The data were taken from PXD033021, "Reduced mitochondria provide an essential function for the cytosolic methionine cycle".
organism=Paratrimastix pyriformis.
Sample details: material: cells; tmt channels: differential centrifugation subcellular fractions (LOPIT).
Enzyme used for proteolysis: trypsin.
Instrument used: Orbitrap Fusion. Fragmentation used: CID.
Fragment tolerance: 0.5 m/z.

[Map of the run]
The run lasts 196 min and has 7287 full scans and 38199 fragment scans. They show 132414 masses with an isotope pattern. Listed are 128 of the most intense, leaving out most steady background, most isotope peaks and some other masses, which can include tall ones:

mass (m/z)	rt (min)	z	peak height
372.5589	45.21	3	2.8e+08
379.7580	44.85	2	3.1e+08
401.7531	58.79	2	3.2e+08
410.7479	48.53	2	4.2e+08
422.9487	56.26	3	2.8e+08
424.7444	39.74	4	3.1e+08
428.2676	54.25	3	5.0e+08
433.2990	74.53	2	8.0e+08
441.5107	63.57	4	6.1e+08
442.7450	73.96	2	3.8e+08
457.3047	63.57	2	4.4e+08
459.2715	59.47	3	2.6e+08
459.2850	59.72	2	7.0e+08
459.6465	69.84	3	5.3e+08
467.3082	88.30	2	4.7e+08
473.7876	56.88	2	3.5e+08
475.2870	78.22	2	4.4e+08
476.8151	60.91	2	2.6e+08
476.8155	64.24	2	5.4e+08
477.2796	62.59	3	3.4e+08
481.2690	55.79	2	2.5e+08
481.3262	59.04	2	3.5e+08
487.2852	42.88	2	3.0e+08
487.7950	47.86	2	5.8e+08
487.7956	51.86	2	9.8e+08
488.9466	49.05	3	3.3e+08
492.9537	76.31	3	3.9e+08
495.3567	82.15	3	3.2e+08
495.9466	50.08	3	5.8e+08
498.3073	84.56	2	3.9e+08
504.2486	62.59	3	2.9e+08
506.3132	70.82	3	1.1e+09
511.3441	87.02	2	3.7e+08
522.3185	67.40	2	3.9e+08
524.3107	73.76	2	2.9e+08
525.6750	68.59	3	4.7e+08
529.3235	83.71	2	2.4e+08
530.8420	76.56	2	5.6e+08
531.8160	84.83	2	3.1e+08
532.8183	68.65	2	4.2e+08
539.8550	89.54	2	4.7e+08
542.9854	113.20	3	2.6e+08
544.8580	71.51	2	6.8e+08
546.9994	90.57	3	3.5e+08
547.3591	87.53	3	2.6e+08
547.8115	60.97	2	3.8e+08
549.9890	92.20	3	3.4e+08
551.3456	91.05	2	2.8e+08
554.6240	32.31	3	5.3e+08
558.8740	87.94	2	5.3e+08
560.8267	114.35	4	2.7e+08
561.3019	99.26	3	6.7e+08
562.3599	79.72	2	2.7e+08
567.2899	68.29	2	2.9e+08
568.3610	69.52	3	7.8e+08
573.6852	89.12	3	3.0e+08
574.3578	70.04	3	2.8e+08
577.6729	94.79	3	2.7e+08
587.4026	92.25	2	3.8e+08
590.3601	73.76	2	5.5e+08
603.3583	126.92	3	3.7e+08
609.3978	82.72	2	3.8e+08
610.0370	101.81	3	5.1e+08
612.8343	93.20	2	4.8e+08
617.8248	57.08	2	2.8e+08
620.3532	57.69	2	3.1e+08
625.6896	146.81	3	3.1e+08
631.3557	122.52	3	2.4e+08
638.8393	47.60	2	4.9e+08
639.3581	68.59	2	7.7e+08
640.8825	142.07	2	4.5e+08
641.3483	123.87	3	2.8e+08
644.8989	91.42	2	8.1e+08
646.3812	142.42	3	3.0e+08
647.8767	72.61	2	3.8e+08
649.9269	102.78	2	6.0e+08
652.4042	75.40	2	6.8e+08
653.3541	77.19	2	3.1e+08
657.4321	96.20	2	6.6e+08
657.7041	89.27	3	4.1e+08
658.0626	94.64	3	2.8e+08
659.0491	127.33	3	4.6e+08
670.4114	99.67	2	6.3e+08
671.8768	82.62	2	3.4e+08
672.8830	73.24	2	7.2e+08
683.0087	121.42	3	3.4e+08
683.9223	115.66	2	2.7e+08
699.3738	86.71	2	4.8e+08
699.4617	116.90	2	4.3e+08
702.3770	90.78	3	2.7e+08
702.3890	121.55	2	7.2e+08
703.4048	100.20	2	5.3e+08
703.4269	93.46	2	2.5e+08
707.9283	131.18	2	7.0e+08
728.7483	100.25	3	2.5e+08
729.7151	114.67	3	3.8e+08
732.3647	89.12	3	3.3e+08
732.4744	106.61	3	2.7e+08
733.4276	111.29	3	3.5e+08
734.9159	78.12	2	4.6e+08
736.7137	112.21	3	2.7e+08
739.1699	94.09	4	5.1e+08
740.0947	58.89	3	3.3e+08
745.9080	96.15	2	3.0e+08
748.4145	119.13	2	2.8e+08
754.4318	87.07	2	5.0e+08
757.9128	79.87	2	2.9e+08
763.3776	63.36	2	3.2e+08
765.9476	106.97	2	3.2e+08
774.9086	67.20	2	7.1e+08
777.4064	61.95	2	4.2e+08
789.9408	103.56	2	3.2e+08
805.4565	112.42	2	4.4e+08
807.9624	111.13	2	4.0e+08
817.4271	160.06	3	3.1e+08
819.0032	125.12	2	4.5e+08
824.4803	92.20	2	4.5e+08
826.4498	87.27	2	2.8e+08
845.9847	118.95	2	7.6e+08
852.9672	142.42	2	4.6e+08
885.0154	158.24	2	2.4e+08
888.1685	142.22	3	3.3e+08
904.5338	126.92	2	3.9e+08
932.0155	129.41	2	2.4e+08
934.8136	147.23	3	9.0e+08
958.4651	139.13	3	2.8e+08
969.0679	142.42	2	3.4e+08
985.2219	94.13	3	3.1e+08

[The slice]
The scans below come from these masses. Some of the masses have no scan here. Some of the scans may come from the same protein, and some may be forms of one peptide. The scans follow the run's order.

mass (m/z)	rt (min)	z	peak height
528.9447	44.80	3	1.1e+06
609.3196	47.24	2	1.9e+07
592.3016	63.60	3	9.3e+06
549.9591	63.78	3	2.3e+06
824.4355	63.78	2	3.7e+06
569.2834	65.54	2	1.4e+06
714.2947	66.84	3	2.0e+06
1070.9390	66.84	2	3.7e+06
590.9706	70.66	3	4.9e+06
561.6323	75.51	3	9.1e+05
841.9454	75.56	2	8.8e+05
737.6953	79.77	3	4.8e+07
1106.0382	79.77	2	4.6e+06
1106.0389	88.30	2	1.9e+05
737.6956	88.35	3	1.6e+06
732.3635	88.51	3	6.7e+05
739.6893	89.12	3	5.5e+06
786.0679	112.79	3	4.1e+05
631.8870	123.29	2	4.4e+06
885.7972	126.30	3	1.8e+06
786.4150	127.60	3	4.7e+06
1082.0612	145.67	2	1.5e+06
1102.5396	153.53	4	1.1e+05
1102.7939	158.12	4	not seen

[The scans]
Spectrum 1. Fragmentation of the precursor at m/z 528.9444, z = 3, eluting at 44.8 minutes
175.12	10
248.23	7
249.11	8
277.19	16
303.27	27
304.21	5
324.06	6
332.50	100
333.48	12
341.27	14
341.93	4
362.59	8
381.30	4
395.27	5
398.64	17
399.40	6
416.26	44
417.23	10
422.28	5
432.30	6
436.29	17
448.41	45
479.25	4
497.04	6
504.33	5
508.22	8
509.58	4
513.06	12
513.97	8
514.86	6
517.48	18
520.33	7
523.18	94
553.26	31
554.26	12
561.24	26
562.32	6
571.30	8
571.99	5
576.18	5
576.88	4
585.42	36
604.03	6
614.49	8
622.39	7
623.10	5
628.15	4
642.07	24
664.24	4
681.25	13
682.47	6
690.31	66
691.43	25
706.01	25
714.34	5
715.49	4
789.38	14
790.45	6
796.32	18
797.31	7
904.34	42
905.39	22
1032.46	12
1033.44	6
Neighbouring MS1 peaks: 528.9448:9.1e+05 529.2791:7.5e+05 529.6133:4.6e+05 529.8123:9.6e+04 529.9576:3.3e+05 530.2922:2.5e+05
Top candidate: [+229.1629]-TTEEVDQHLQR (confidence 0.99)
From: Glutamate dehydrogenase (PAPYR_6291, A0ABQ8UHX7)
Peaks accounted for: y1+ = 175.12, y4++ = 277.19, y2+ or a1+ = 303.27, y5++ = 341.27, b5++ = 395.27, y6++ = 398.64, y3+ = 416.26, y3+ isotope = 417.23, b2+ = 432.30, y7++ = 448.41, y8++ = 513.06, precursor-H2O+++ = 523.18, y4+ = 553.26, y4+ isotope = 554.26, b3+ = 561.24, b3+ isotope = 562.32, b8++ = 585.42, b9++ = 642.07, y5+ = 681.25, b4+ = 690.31, b4+ isotope = 691.43, b10++ = 706.01, b5+ = 789.38, b5+ isotope = 790.45, y6+ = 796.32, y6+ isotope = 797.31, b6+ = 904.34, b6+ isotope = 905.39, b7+ = 1032.46, b7+ isotope = 1033.44

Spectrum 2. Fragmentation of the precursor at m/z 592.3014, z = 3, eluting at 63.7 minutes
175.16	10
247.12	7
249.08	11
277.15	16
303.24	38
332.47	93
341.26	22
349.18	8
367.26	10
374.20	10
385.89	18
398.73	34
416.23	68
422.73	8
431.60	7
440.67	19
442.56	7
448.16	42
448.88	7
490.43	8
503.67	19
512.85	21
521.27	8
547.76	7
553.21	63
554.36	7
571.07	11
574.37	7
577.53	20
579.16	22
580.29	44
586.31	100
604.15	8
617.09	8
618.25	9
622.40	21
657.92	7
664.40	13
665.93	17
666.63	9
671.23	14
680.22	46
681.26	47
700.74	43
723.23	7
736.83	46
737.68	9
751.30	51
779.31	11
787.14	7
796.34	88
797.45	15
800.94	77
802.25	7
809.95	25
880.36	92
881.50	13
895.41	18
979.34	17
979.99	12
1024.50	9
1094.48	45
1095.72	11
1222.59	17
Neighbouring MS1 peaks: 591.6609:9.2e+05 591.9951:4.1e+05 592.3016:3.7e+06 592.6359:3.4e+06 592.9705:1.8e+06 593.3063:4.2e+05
Relative to scan 1, this peptide measures about 190.07 Da heavier. Shared peaks include that scan's y4+, y4++, y5+, y5++, y6+, y6++, y7++ and y8++. Moved by the same mass, divided by the ion's charge: scan 1's b2+ to 622.40 (b3+ here), b3+ to 751.30 (b4+ here), b4+ to 880.36 (b5+ here), b5+ to 979.34 (b6+ here), b5++ to 490.43 (b6++ here).
Top candidate: [+229.1629]-W[+3.9949]TTEEVDQHLQR (confidence 0.90)
From: Glutamate dehydrogenase (PAPYR_6291, A0ABQ8UHX7)
Peaks accounted for: y1+ = 175.16, y4++ = 277.15, y2+ = 303.24, y5++ = 341.26, y6++ = 398.73, y3+ = 416.23, b5++ = 440.67, y7++ = 448.16, b6++ = 490.43, y8-H2O++ = 503.67, y8++ = 512.85, b2+ = 521.27, b7++ = 547.76, y4+ = 553.21, y4+ isotope = 554.36, y9++ = 577.53, precursor-H2O+++ = 586.31, b3+ = 622.40, b9-H2O++ = 671.23, b9++ = 680.22, y5+ = 681.26, a4+ = 723.23, b10++ = 736.83, b4+ = 751.30, y6-NH3+ = 779.31, y6+ = 796.34, y6+ isotope = 797.45, b11++ = 800.94, b5+ = 880.36, b5+ isotope = 881.50, y7+ = 895.41, b6+ = 979.34, y8+ = 1024.50, b7+ = 1094.48, b8+ = 1222.59

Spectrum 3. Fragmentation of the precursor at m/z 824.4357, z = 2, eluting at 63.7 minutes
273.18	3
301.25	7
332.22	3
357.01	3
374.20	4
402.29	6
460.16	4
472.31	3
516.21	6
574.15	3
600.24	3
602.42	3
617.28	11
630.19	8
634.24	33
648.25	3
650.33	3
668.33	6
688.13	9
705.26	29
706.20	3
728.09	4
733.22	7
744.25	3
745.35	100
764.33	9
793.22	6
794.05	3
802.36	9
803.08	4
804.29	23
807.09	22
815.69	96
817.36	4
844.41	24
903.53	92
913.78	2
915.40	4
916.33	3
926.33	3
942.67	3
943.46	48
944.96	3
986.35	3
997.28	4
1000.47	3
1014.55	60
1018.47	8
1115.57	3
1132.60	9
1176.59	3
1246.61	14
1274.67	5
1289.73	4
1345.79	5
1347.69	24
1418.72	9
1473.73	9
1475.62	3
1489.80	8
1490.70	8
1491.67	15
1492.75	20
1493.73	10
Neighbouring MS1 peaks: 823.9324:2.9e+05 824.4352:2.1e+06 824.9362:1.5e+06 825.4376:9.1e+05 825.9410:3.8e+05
Top candidate: [+229.1629]-ATNNDVVAPYAQR (confidence 0.99)
From: Glutamate dehydrogenase (PAPYR_6291, A0ABQ8UHX7)
Peaks accounted for: a1+ = 273.18, b1+ = 301.25, b2+ = 402.29, b3+ = 516.21, a4+ = 602.42, y5-NH3+ = 617.28, b4+ = 630.19, y5+ = 634.24, y6+ = 705.26, y6+ isotope = 706.20, b5+ = 745.35, y7+ = 804.29, precursor-H2O++ = 815.69, b6+ = 844.41, y8+ = 903.53, b7+ = 943.46, y9-H2O+ = 1000.47, b8+ = 1014.55, y9+ = 1018.47, y10-NH3+ = 1115.57, y10+ = 1132.60, y11+ = 1246.61, b10+ = 1274.67, b11+ = 1345.79, y12+ = 1347.69, b12+ = 1473.73

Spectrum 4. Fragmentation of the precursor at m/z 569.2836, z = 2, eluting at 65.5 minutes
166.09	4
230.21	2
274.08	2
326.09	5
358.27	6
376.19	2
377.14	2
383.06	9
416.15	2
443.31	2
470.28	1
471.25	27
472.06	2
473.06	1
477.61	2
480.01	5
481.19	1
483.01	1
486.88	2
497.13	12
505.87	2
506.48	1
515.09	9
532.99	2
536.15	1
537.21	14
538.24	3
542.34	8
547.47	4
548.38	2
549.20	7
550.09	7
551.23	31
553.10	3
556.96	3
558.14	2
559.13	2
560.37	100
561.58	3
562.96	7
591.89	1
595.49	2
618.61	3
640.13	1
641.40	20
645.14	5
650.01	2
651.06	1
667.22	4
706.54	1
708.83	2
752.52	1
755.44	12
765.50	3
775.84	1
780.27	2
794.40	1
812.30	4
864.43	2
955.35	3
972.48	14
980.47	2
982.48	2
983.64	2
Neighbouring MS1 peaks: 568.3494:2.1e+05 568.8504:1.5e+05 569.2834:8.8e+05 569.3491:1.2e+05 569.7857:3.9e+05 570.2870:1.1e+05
Top candidate: [+229.1629]-QLVANGC[+57.0215]M[+15.9949] (confidence 0.99)
From: Glutamate dehydrogenase (PAPYR_6291, A0ABQ8UHX7)
Peaks accounted for: y1+ = 166.09, y2+ = 326.09, b1+ = 358.27, y3+ = 383.06, a2+ = 443.31, b2+ = 471.25, b2+ isotope = 472.06, y4-NH3+ = 480.01, y4-NH3+ isotope = 481.19, y4+ = 497.13, a3+ = 542.34, y5-NH3+ = 551.23, precursor-H2O++ = 560.37, b4+ = 641.40, y6+ = 667.22, b5+ = 755.44, y7+ = 780.27, b7+ = 972.48

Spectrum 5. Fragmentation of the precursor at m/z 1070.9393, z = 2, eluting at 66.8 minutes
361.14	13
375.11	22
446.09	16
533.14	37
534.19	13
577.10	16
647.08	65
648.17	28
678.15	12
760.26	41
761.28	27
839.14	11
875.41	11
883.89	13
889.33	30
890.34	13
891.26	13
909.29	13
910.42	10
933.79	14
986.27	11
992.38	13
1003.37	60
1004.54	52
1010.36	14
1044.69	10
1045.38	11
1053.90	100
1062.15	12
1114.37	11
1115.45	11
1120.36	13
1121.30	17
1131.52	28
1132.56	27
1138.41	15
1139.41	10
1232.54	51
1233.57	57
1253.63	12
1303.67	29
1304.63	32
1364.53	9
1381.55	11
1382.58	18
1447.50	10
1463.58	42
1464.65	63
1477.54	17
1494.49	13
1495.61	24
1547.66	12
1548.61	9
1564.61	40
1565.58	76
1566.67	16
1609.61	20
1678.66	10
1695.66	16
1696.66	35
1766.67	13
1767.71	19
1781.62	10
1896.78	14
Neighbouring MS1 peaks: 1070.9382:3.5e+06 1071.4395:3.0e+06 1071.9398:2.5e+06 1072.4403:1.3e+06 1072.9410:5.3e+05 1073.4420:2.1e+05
Top candidate: C[+57.0215]DVAMTC[+57.0215]ATQNELNGDDAR (confidence 0.99)
From: Glutamate dehydrogenase (PAPYR_6291, A0ABQ8UHX7)
Peaks accounted for: y3+ = 361.14, b3+ = 375.11, b4+ = 446.09, y5+ = 533.14, y5+ isotope = 534.19, b5+ = 577.10, y6+ = 647.08, y6+ isotope = 648.17, b6+ = 678.15, y7+ = 760.26, y16++ = 883.89, y8+ = 889.33, y8+ isotope = 890.34, b8-H2O+ = 891.26, b8+ = 909.29, b8+ isotope = 910.42, y9-NH3+ = 986.27, b9-H2O+ = 992.38, y9+ = 1003.37, b9+ = 1010.36, precursor-H2O++ = 1062.15, y10-NH3+ = 1114.37, b10-H2O+ = 1120.36, b10-NH3+ = 1121.30, y10+ = 1131.52, b10+ = 1138.41, b10+ isotope = 1139.41, y11+ = 1232.54, y12+ = 1303.67, b12-NH3+ = 1364.53, b12+ = 1381.55, y13+ = 1463.58, b13-NH3+ = 1477.54, b13+ = 1494.49, y14-NH3+ = 1547.66, y14-NH3+ isotope = 1548.61, y14+ = 1564.61, y15-NH3+ = 1678.66, y15+ = 1695.66, y16+ = 1766.67

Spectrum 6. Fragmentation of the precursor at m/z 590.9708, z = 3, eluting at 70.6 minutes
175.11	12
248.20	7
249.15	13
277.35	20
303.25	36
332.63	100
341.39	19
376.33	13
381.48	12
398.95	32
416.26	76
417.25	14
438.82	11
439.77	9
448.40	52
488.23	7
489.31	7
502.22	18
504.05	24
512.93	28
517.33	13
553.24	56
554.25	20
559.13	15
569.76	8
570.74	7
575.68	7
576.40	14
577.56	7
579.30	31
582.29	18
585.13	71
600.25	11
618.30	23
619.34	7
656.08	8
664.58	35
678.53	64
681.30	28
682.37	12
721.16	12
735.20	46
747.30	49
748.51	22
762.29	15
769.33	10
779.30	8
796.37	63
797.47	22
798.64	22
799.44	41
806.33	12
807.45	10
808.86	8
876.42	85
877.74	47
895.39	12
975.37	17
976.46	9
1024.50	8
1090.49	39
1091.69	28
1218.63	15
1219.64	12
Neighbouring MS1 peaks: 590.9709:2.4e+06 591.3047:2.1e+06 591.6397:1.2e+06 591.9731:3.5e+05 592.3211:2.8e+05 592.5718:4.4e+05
Against scan 2, this peptide measures about 3.99 Da lighter. The peaks in common include scan 2's y5+, y5++, y6+, y6++, y7+, y7++, y8+ and y8++. Shifted by that mass, divided by the ion's charge: that scan's b2+ to 517.33, b3+ to 618.30, b4+ to 747.30, b5+ to 876.42, b5++ to 438.82.
Top candidate: [+229.1629]-WTTEEVDQHLQR (confidence 0.99)
From: Glutamate dehydrogenase (PAPYR_6291, A0ABQ8UHX7)
Peaks accounted for: y1+ = 175.11, y4++ = 277.35, y2+ = 303.25, y5++ = 341.39, y6++ = 398.95, y3+ or b1+ = 416.26, b5++ = 438.82, y7++ = 448.40, b6++ = 488.23, a2+ = 489.31, y8++ = 512.93, b2+ = 517.33, y4+ = 553.24, y4+ isotope = 554.25, precursor-H2O+++ = 585.13, b3-H2O+ = 600.25, b3+ = 618.30, b3+ isotope = 619.34, y11++ or b9++ = 678.53, y5+ = 681.30, y5+ isotope = 682.37, b10++ = 735.20, b4+ = 747.30, y6-NH3+ = 779.30, y6+ = 796.37, y6+ isotope = 797.47, b5+ = 876.42, y7+ = 895.39, b6+ = 975.37, b6+ isotope = 976.46, y8+ = 1024.50, b7+ = 1090.49, b7+ isotope = 1091.69, b8+ = 1218.63, b8+ isotope = 1219.64

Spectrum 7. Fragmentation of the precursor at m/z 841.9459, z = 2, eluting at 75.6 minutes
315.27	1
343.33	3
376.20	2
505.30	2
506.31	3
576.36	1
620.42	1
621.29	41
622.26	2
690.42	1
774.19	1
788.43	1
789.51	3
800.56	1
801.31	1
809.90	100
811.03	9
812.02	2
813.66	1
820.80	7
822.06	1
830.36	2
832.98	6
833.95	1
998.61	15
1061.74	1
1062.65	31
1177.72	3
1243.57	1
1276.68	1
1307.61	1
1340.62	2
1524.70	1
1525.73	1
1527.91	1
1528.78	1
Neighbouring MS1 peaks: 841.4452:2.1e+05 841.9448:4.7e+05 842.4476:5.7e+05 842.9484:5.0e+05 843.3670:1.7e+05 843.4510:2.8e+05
Top candidate: [+229.1629]-IYDPAGM[+15.9949]NAEK[+229.1629] (confidence 0.99)
From: Glutamate dehydrogenase (PAPYR_6291, A0ABQ8UHX7)
Peaks accounted for: b1+ = 343.33, y2+ = 505.30, b2+ = 506.31, y3+ = 576.36, b3+ = 621.29, b3+ isotope = 622.26, b5+ = 789.51, precursor-H2O++ = 832.98, y8+ = 1062.65, y9+ = 1177.72, b10+ = 1307.61, y10+ = 1340.62

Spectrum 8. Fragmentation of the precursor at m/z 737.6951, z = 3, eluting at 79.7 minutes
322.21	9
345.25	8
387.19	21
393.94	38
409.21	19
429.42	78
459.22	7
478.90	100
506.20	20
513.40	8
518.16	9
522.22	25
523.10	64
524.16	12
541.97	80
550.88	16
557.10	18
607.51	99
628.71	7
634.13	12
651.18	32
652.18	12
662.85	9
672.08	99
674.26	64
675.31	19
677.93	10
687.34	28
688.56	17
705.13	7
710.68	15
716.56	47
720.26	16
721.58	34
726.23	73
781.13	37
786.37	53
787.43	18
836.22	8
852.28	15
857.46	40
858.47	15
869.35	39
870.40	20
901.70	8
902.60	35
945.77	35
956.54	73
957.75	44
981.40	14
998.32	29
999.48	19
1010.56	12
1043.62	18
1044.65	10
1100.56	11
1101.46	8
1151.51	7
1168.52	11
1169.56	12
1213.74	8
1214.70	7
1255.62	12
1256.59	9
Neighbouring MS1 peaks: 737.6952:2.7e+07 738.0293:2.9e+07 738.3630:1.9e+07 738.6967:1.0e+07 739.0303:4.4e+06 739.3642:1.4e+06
Top candidate: [+229.1629]-ASNAGGVAVSGLEMSQNSM[+15.9949]R (confidence 0.99)
From: Glutamate dehydrogenase (PAPYR_6291, A0ABQ8UHX7)
Peaks accounted for: y2+ = 322.21, y3+ = 409.21, y4-NH3+ = 506.20, b10-H2O++ = 513.40, b10++ = 522.22, y4+ = 523.10, y4+ isotope = 524.16, b11-H2O++ = 541.97, b11++ = 550.88, b12++ = 607.51, y11++ = 628.71, y5+ = 651.18, y5+ isotope = 652.18, b13-H2O++ = 662.85, b13++ = 672.08, y12++ = 677.93, b6+ = 687.34, y6-H2O+ = 720.26, b15++ = 781.13, b7+ = 786.37, b7+ isotope = 787.43, y7-NH3+ = 852.28, b8+ = 857.46, b8+ isotope = 858.47, y7+ = 869.35, y7+ isotope = 870.40, b18++ = 945.77, b9+ = 956.54, y8+ = 998.32, y8+ isotope = 999.48, b10+ = 1043.62, b10+ isotope = 1044.65, b11+ = 1100.56, b11+ isotope = 1101.46, y10-NH3+ = 1151.51, y10+ = 1168.52, b12+ = 1213.74, b12+ isotope = 1214.70, y11+ = 1255.62, y11+ isotope = 1256.59

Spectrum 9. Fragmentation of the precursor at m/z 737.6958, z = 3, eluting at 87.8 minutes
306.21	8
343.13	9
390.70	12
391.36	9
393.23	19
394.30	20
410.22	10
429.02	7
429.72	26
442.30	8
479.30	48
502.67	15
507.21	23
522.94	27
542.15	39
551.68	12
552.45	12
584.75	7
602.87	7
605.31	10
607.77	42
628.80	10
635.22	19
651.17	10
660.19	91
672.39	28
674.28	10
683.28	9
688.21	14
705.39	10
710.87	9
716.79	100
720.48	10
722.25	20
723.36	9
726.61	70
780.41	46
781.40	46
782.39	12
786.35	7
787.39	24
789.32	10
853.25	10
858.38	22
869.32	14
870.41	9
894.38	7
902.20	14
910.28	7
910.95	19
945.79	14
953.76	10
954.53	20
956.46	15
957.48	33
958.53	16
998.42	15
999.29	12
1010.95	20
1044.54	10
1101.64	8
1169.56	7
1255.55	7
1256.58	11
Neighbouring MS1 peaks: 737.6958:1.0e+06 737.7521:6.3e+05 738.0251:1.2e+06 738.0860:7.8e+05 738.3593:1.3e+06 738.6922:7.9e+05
Same precursor as scan 8, but 8 min later. A modification may sit on another residue here, which would move the fragments between the two sites. Shared peaks include scan 8's b7+, b9+, b12++, y7+, y8+ and y11+.
Top candidate: [+229.1629]-ASNAGGVAVSGLEM[+15.9949]SQNSMR (confidence 0.90)
From: Glutamate dehydrogenase (PAPYR_6291, A0ABQ8UHX7)
Peaks accounted for: y2+ = 306.21, y3+ = 393.23, y4+ = 507.21, y10++ = 584.75, b12++ = 607.77, y5+ = 635.22, y6+ = 722.25, y6+ isotope = 723.36, b7+ = 786.35, b15++ = 789.32, y7+ = 869.32, y7+ isotope = 870.41, b17++ = 910.28, b18++ = 953.76, b9+ = 956.46, y8+ = 998.42, y8+ isotope = 999.29, y11+ = 1255.55

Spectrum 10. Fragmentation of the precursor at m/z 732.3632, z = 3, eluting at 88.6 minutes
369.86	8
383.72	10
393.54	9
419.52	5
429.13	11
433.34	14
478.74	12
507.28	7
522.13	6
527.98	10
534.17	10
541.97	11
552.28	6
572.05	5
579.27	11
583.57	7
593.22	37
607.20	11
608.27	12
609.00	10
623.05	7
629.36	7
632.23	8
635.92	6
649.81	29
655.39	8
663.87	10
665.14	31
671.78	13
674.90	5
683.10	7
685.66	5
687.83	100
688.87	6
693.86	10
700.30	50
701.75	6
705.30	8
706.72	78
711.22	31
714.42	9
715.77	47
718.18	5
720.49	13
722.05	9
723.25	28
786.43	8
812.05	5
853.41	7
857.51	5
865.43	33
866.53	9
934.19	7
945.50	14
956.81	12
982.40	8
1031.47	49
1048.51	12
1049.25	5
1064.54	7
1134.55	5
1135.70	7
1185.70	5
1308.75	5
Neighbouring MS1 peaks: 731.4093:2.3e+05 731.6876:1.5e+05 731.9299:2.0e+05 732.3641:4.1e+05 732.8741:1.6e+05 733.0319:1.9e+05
Compared with scan 8, the neutral mass is about 16.00 Da lighter. Shared peaks include that scan's b7+, b8+, b12++, b13++ and b18++. Moved by the same mass: that scan's y4+ to 507.28, y7+ to 853.41, y8+ to 982.40.
Top candidate: [+229.1629]-ASNAGGVAVSGLEMSQNSMR (confidence 0.99)
From: Glutamate dehydrogenase (PAPYR_6291, A0ABQ8UHX7)
Peaks accounted for: b9++ = 478.74, y4+ = 507.28, b11-H2O++ = 541.97, b12++ = 607.20, b13++ = 671.78, b7+ = 786.43, y16++ = 812.05, y7+ = 853.41, b8+ = 857.51, b18++ = 945.50, y8+ = 982.40, y10-H2O+ = 1134.55

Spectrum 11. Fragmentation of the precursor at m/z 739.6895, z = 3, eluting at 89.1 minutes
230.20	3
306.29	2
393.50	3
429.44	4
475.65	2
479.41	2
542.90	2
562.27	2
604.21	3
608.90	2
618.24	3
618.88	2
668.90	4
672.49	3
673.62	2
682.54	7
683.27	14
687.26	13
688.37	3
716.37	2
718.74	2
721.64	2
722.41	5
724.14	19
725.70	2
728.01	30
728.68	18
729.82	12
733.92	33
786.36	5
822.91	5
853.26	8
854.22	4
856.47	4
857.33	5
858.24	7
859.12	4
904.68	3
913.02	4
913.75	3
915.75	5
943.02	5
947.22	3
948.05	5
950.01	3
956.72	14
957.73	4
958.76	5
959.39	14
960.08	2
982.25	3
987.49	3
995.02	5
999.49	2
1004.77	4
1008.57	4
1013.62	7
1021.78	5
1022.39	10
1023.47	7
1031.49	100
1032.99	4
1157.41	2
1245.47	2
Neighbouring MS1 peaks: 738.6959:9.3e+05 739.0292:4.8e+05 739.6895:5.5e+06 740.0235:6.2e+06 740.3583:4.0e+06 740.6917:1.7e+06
Compared with scan 10, the neutral mass is about 21.98 Da heavier. The peaks in common include scan 10's b7+, b8+ and y7+. Moved by the same mass, divided by the ion's charge: scan 10's b18++ to 956.72, y16++ to 822.91.
Top candidate: [+229.1629]-ASNAGGVAVSGLEMSQNSMR, carrying a sodium ion in place of a proton (+21.982 Da) at an undetermined site (confidence 0.90)
From: Glutamate dehydrogenase (PAPYR_6291, A0ABQ8UHX7)
Peaks accounted for: y5-NH3+ = 618.24, b13++ = 683.27, b6+ = 687.26, b6+ isotope = 688.37, y13++ = 716.37, precursor-H2O+++ = 733.92, b7+ = 786.36, y16++ = 822.91, y7+ = 853.26, y7+ isotope = 854.22, b8+ = 857.33, y17++ = 858.24, b17++ = 913.02, b18++ = 956.72, y19++ = 959.39, b19++ = 1022.39, y10-NH3+ = 1157.41

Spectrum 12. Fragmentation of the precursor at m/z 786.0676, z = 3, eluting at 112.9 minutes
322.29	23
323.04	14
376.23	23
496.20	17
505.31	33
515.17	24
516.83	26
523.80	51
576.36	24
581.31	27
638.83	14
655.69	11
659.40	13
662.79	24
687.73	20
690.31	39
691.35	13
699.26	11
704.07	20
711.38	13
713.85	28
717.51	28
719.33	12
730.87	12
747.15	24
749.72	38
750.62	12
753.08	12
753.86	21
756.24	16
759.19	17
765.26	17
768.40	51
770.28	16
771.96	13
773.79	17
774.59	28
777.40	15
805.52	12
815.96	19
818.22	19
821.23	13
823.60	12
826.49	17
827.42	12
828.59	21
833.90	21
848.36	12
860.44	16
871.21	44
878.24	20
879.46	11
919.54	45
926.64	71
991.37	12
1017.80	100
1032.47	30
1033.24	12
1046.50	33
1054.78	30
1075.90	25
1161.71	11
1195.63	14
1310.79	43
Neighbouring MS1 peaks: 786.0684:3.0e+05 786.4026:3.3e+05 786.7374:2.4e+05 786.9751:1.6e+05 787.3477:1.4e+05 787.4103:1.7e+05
Top candidate: [+229.1629]-ISGPDGYIYDPAGMNAEK[+229.1629] (confidence 0.99)
From: Glutamate dehydrogenase (PAPYR_6291, A0ABQ8UHX7)
Peaks accounted for: y1+ = 376.23, y2+ = 505.31, y8++ = 523.80, y3+ = 576.36, y9++ = 581.31, y10++ = 662.79, y4+ = 690.31, y4+ isotope = 691.35, y11++ = 719.33, b12-H2O++ = 730.87, b13++ = 768.40, b14++ = 833.90, y6-H2O+ = 860.44, b7+ = 919.54, b16++ = 926.64, b8+ = 1032.47, y8+ = 1046.50, b9+ = 1195.63

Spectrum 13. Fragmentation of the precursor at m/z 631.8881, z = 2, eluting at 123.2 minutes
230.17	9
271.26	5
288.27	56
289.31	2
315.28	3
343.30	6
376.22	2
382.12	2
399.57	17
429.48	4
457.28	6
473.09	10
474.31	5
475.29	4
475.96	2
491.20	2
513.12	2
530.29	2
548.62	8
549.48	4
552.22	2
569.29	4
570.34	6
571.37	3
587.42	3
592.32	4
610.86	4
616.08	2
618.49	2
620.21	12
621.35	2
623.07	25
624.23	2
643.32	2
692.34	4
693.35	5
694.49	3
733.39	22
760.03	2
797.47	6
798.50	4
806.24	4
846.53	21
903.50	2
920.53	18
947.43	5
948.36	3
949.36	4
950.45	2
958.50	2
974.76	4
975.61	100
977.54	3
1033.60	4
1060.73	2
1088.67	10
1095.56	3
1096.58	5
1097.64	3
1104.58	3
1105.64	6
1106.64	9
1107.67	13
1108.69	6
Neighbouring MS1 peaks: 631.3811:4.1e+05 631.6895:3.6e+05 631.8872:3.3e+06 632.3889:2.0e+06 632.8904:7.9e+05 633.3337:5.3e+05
Top candidate: [+229.1629]-INYLLELR (confidence 0.99)
From: Glutamate dehydrogenase (PAPYR_6291, A0ABQ8UHX7)
Peaks accounted for: y2-NH3+ = 271.26, y2+ = 288.27, a1+ = 315.28, b1+ = 343.30, b2+ = 457.28, y4+ = 530.29, a3+ = 592.32, b3+ = 620.21, b3+ isotope = 621.35, precursor-H2O++ = 623.07, y5+ = 643.32, b4+ = 733.39, b5+ = 846.53, y7-NH3+ = 903.50, y7+ = 920.53, b6-NH3+ = 958.50, b6+ = 975.61, b7+ = 1088.67

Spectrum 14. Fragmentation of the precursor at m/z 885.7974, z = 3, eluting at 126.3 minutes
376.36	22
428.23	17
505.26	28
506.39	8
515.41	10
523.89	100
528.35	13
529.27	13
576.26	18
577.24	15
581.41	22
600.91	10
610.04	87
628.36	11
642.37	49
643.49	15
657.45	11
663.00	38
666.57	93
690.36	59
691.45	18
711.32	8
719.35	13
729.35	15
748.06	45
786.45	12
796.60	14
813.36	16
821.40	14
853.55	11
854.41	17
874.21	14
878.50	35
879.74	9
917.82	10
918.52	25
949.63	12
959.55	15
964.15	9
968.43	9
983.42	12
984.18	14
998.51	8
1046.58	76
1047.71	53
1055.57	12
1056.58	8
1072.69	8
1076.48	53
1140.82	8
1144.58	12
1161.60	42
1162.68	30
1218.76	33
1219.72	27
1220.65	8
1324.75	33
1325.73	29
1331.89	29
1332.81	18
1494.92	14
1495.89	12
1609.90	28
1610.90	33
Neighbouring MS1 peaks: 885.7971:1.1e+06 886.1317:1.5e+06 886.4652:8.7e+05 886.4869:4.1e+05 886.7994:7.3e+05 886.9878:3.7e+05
Against scan 12, this peptide measures about 299.19 Da heavier. The peaks in common include that scan's y2+, y3+, y4+, y8+, y8++, y9++, y10++ and y11++. Moved by the same mass, divided by the ion's charge: scan 12's b7+ to 1218.76 (b10+ here), b8+ to 1331.89 (b11+ here), b9+ to 1494.92 (b12+ here), b14++ to 983.42 (b17++ here), b16++ to 1076.48 (b19++ here).
Top candidate: [+229.1629]-VVTISGPDGYIYDPAGMNAEK[+229.1629] (confidence 0.99)
From: Glutamate dehydrogenase (PAPYR_6291, A0ABQ8UHX7)
Peaks accounted for: y1+ = 376.36, b2+ = 428.23, y2+ = 505.26, y2+ isotope = 506.39, y8++ = 523.89, b3+ = 529.27, y3+ = 576.26, y9++ = 581.41, b10-H2O++ = 600.91, b10++ = 610.04, b4+ = 642.37, b4+ isotope = 643.49, b11-H2O++ = 657.45, y10++ = 663.00, b11++ = 666.57, y4+ = 690.36, y4+ isotope = 691.45, y11++ = 719.35, b5+ = 729.35, b12++ = 748.06, b6+ = 786.45, b13-H2O++ = 796.60, y5+ = 821.40, b14++ = 854.41, y6+ = 878.50, y7+ = 949.63, y16++ = 964.15, b17++ = 983.42, b8+ = 998.51, y8+ = 1046.58, y8+ isotope = 1047.71, b9+ = 1055.57, b9+ isotope = 1056.58, b19++ = 1076.48, b20++ = 1140.82, y9-NH3+ = 1144.58, y9+ = 1161.60, y9+ isotope = 1162.68, b10+ = 1218.76, b10+ isotope = 1219.72, y10+ = 1324.75, y10+ isotope = 1325.73, b11+ = 1331.89, b11+ isotope = 1332.81, b12+ = 1494.92, b12+ isotope = 1495.89, b13+ = 1609.90, b13+ isotope = 1610.90

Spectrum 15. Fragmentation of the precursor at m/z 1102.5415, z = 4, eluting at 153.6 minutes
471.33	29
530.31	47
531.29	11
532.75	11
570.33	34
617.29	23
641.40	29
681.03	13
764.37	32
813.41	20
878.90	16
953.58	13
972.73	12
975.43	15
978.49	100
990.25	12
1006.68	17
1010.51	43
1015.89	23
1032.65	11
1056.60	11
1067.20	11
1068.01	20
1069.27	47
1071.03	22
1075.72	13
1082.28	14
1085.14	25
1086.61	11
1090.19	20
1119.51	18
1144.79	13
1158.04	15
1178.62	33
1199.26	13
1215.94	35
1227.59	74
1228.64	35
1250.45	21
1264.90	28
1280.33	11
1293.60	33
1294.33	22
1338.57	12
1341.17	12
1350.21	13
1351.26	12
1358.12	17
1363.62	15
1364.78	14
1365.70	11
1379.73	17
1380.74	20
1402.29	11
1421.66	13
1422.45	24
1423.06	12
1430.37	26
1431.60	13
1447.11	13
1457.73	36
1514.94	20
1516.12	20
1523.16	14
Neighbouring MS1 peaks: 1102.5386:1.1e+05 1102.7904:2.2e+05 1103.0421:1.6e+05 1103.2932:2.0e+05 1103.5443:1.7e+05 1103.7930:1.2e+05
Top candidate: [+229.1629]-QLVAN[+0.9840]GC[+57.0215]M[+15.9949]C[+57.0215]VGEGSNMGC[+57.0215]TPEAIEVLQHAGLLFSPGK[+229.1629] (confidence 0.50); or [+229.1629]-QLVAN[+0.9840]GC[+57.0215]MC[+57.0215]VGEGSNM[+15.9949]GC[+57.0215]TPEAIEVLQHAGLLFSPGK[+229.1629] (confidence 0.25)
From: Glutamate dehydrogenase (PAPYR_6291, A0ABQ8UHX7), if the peptide is right
Peaks accounted for (first sequence): b2+ = 471.33, y3+ = 530.31, y3+ isotope = 531.29, b3+ = 570.33, y4+ = 617.29, b4+ = 641.40, y5+ = 764.37, b6+ = 813.41, y27+++ = 1010.51, y18++ = 1068.01, b18++ = 1086.61, y21++ = 1227.59, b21++ or y33-H2O+++ = 1250.45, b10+ = 1379.73, y25++ = 1421.66, b25-H2O++ = 1447.11, y27++ = 1514.94

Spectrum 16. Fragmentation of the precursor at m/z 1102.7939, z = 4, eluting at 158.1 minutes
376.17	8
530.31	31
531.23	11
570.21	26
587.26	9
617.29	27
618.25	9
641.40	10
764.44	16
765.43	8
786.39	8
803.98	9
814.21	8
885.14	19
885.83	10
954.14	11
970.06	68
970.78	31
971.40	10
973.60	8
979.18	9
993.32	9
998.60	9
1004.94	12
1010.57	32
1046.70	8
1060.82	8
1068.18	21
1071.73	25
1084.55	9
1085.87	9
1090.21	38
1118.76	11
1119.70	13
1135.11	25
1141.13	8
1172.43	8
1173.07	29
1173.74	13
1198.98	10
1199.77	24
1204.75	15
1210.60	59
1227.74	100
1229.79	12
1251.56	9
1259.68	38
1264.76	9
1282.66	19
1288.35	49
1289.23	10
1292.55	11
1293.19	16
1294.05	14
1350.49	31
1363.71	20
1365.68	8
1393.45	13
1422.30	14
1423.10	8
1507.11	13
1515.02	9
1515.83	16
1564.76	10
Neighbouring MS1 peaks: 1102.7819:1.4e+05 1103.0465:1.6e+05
Top candidate: [+229.1629]-QLVANGC[+57.0215]M[+15.9949]C[+57.0215]VGEGSNMGC[+57.0215]TPEAIEVLQHAGLLFSPGK[+229.1629] selected as M+2 (confidence 0.80); or [+229.1629]-QLVANGC[+57.0215]MC[+57.0215]VGEGSNM[+15.9949]GC[+57.0215]TPEAIEVLQHAGLLFSPGK[+229.1629] selected as M+2 (confidence 0.05)
From: Glutamate dehydrogenase (PAPYR_6291, A0ABQ8UHX7)
Peaks accounted for (first sequence): y1+ = 376.17, y3+ = 530.31, y3+ isotope = 531.23, b3+ = 570.21, y4+ = 617.29, y4+ isotope = 618.25, b4+ = 641.40, y5+ = 764.44, y5+ isotope = 765.43, y7-NH3+ = 973.60, y27+++ = 1010.57, y18++ = 1068.18, b18++ = 1085.87, y9+ or y19++ = 1118.76, y20++ or y31+++ = 1198.98, a9+ = 1251.56, y22++ = 1292.55, y36+++ = 1350.49, y11-H2O+ = 1365.68, y24++ = 1393.45, y27++ = 1515.02, b12+ or y28++ = 1564.76

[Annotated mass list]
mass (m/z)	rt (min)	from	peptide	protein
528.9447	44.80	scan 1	[+229.1629]-TTEEVDQHLQR	Glutamate dehydrogenase (A0ABQ8UHX7)
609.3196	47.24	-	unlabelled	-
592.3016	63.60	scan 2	[+229.1629]-W[+3.9949]TTEEVDQHLQR	Glutamate dehydrogenase (A0ABQ8UHX7)
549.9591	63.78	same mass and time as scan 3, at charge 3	[+229.1629]-ATNNDVVAPYAQR	Glutamate dehydrogenase (A0ABQ8UHX7)
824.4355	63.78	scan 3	[+229.1629]-ATNNDVVAPYAQR	Glutamate dehydrogenase (A0ABQ8UHX7)
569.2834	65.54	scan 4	[+229.1629]-QLVANGC[+57.0215]M[+15.9949]	Glutamate dehydrogenase (A0ABQ8UHX7)
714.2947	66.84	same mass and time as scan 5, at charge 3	C[+57.0215]DVAMTC[+57.0215]ATQNELNGDDAR	Glutamate dehydrogenase (A0ABQ8UHX7)
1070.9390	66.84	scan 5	C[+57.0215]DVAMTC[+57.0215]ATQNELNGDDAR	Glutamate dehydrogenase (A0ABQ8UHX7)
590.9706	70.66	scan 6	[+229.1629]-WTTEEVDQHLQR	Glutamate dehydrogenase (A0ABQ8UHX7)
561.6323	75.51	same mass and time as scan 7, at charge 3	[+229.1629]-IYDPAGM[+15.9949]NAEK[+229.1629]	Glutamate dehydrogenase (A0ABQ8UHX7)
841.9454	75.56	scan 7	[+229.1629]-IYDPAGM[+15.9949]NAEK[+229.1629]	Glutamate dehydrogenase (A0ABQ8UHX7)
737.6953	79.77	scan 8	[+229.1629]-ASNAGGVAVSGLEMSQNSM[+15.9949]R	Glutamate dehydrogenase (A0ABQ8UHX7)
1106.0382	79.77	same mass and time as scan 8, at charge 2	[+229.1629]-ASNAGGVAVSGLEMSQNSM[+15.9949]R	Glutamate dehydrogenase (A0ABQ8UHX7)
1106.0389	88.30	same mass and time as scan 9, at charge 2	[+229.1629]-ASNAGGVAVSGLEM[+15.9949]SQNSMR	Glutamate dehydrogenase (A0ABQ8UHX7)
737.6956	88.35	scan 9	[+229.1629]-ASNAGGVAVSGLEM[+15.9949]SQNSMR	Glutamate dehydrogenase (A0ABQ8UHX7)
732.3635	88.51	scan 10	[+229.1629]-ASNAGGVAVSGLEMSQNSMR	Glutamate dehydrogenase (A0ABQ8UHX7)
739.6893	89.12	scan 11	[+229.1629]-ASNAGGVAVSGLEMSQNSMR plus a sodium ion in place of a proton (+21.982 Da), site not determined	Glutamate dehydrogenase (A0ABQ8UHX7)
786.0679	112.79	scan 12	[+229.1629]-ISGPDGYIYDPAGMNAEK[+229.1629]	Glutamate dehydrogenase (A0ABQ8UHX7)
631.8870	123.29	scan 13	[+229.1629]-INYLLELR	Glutamate dehydrogenase (A0ABQ8UHX7)
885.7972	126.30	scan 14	[+229.1629]-VVTISGPDGYIYDPAGMNAEK[+229.1629]	Glutamate dehydrogenase (A0ABQ8UHX7)
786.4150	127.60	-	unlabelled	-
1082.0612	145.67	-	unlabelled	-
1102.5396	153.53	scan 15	[+229.1629]-QLVAN[+0.9840]GC[+57.0215]M[+15.9949]C[+57.0215]VGEGSNMGC[+57.0215]TPEAIEVLQHAGLLFSPGK[+229.1629] (uncertain)	Glutamate dehydrogenase (A0ABQ8UHX7), if the peptide is right
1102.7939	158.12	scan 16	[+229.1629]-QLVANGC[+57.0215]M[+15.9949]C[+57.0215]VGEGSNMGC[+57.0215]TPEAIEVLQHAGLLFSPGK[+229.1629] selected as M+2 (site uncertain)	Glutamate dehydrogenase (A0ABQ8UHX7)

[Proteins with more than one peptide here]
- Scans 1, 2, 3, 4, 5, 6, 7, 8, 9, 10, 11, 12, 13, 14 and 16: 11 peptides of Glutamate dehydrogenase (PAPYR_6291, A0ABQ8UHX7). These scans cover residues 256-297, 314-389 and 392-403 of its 447 residues. Scan 15 may belong here too.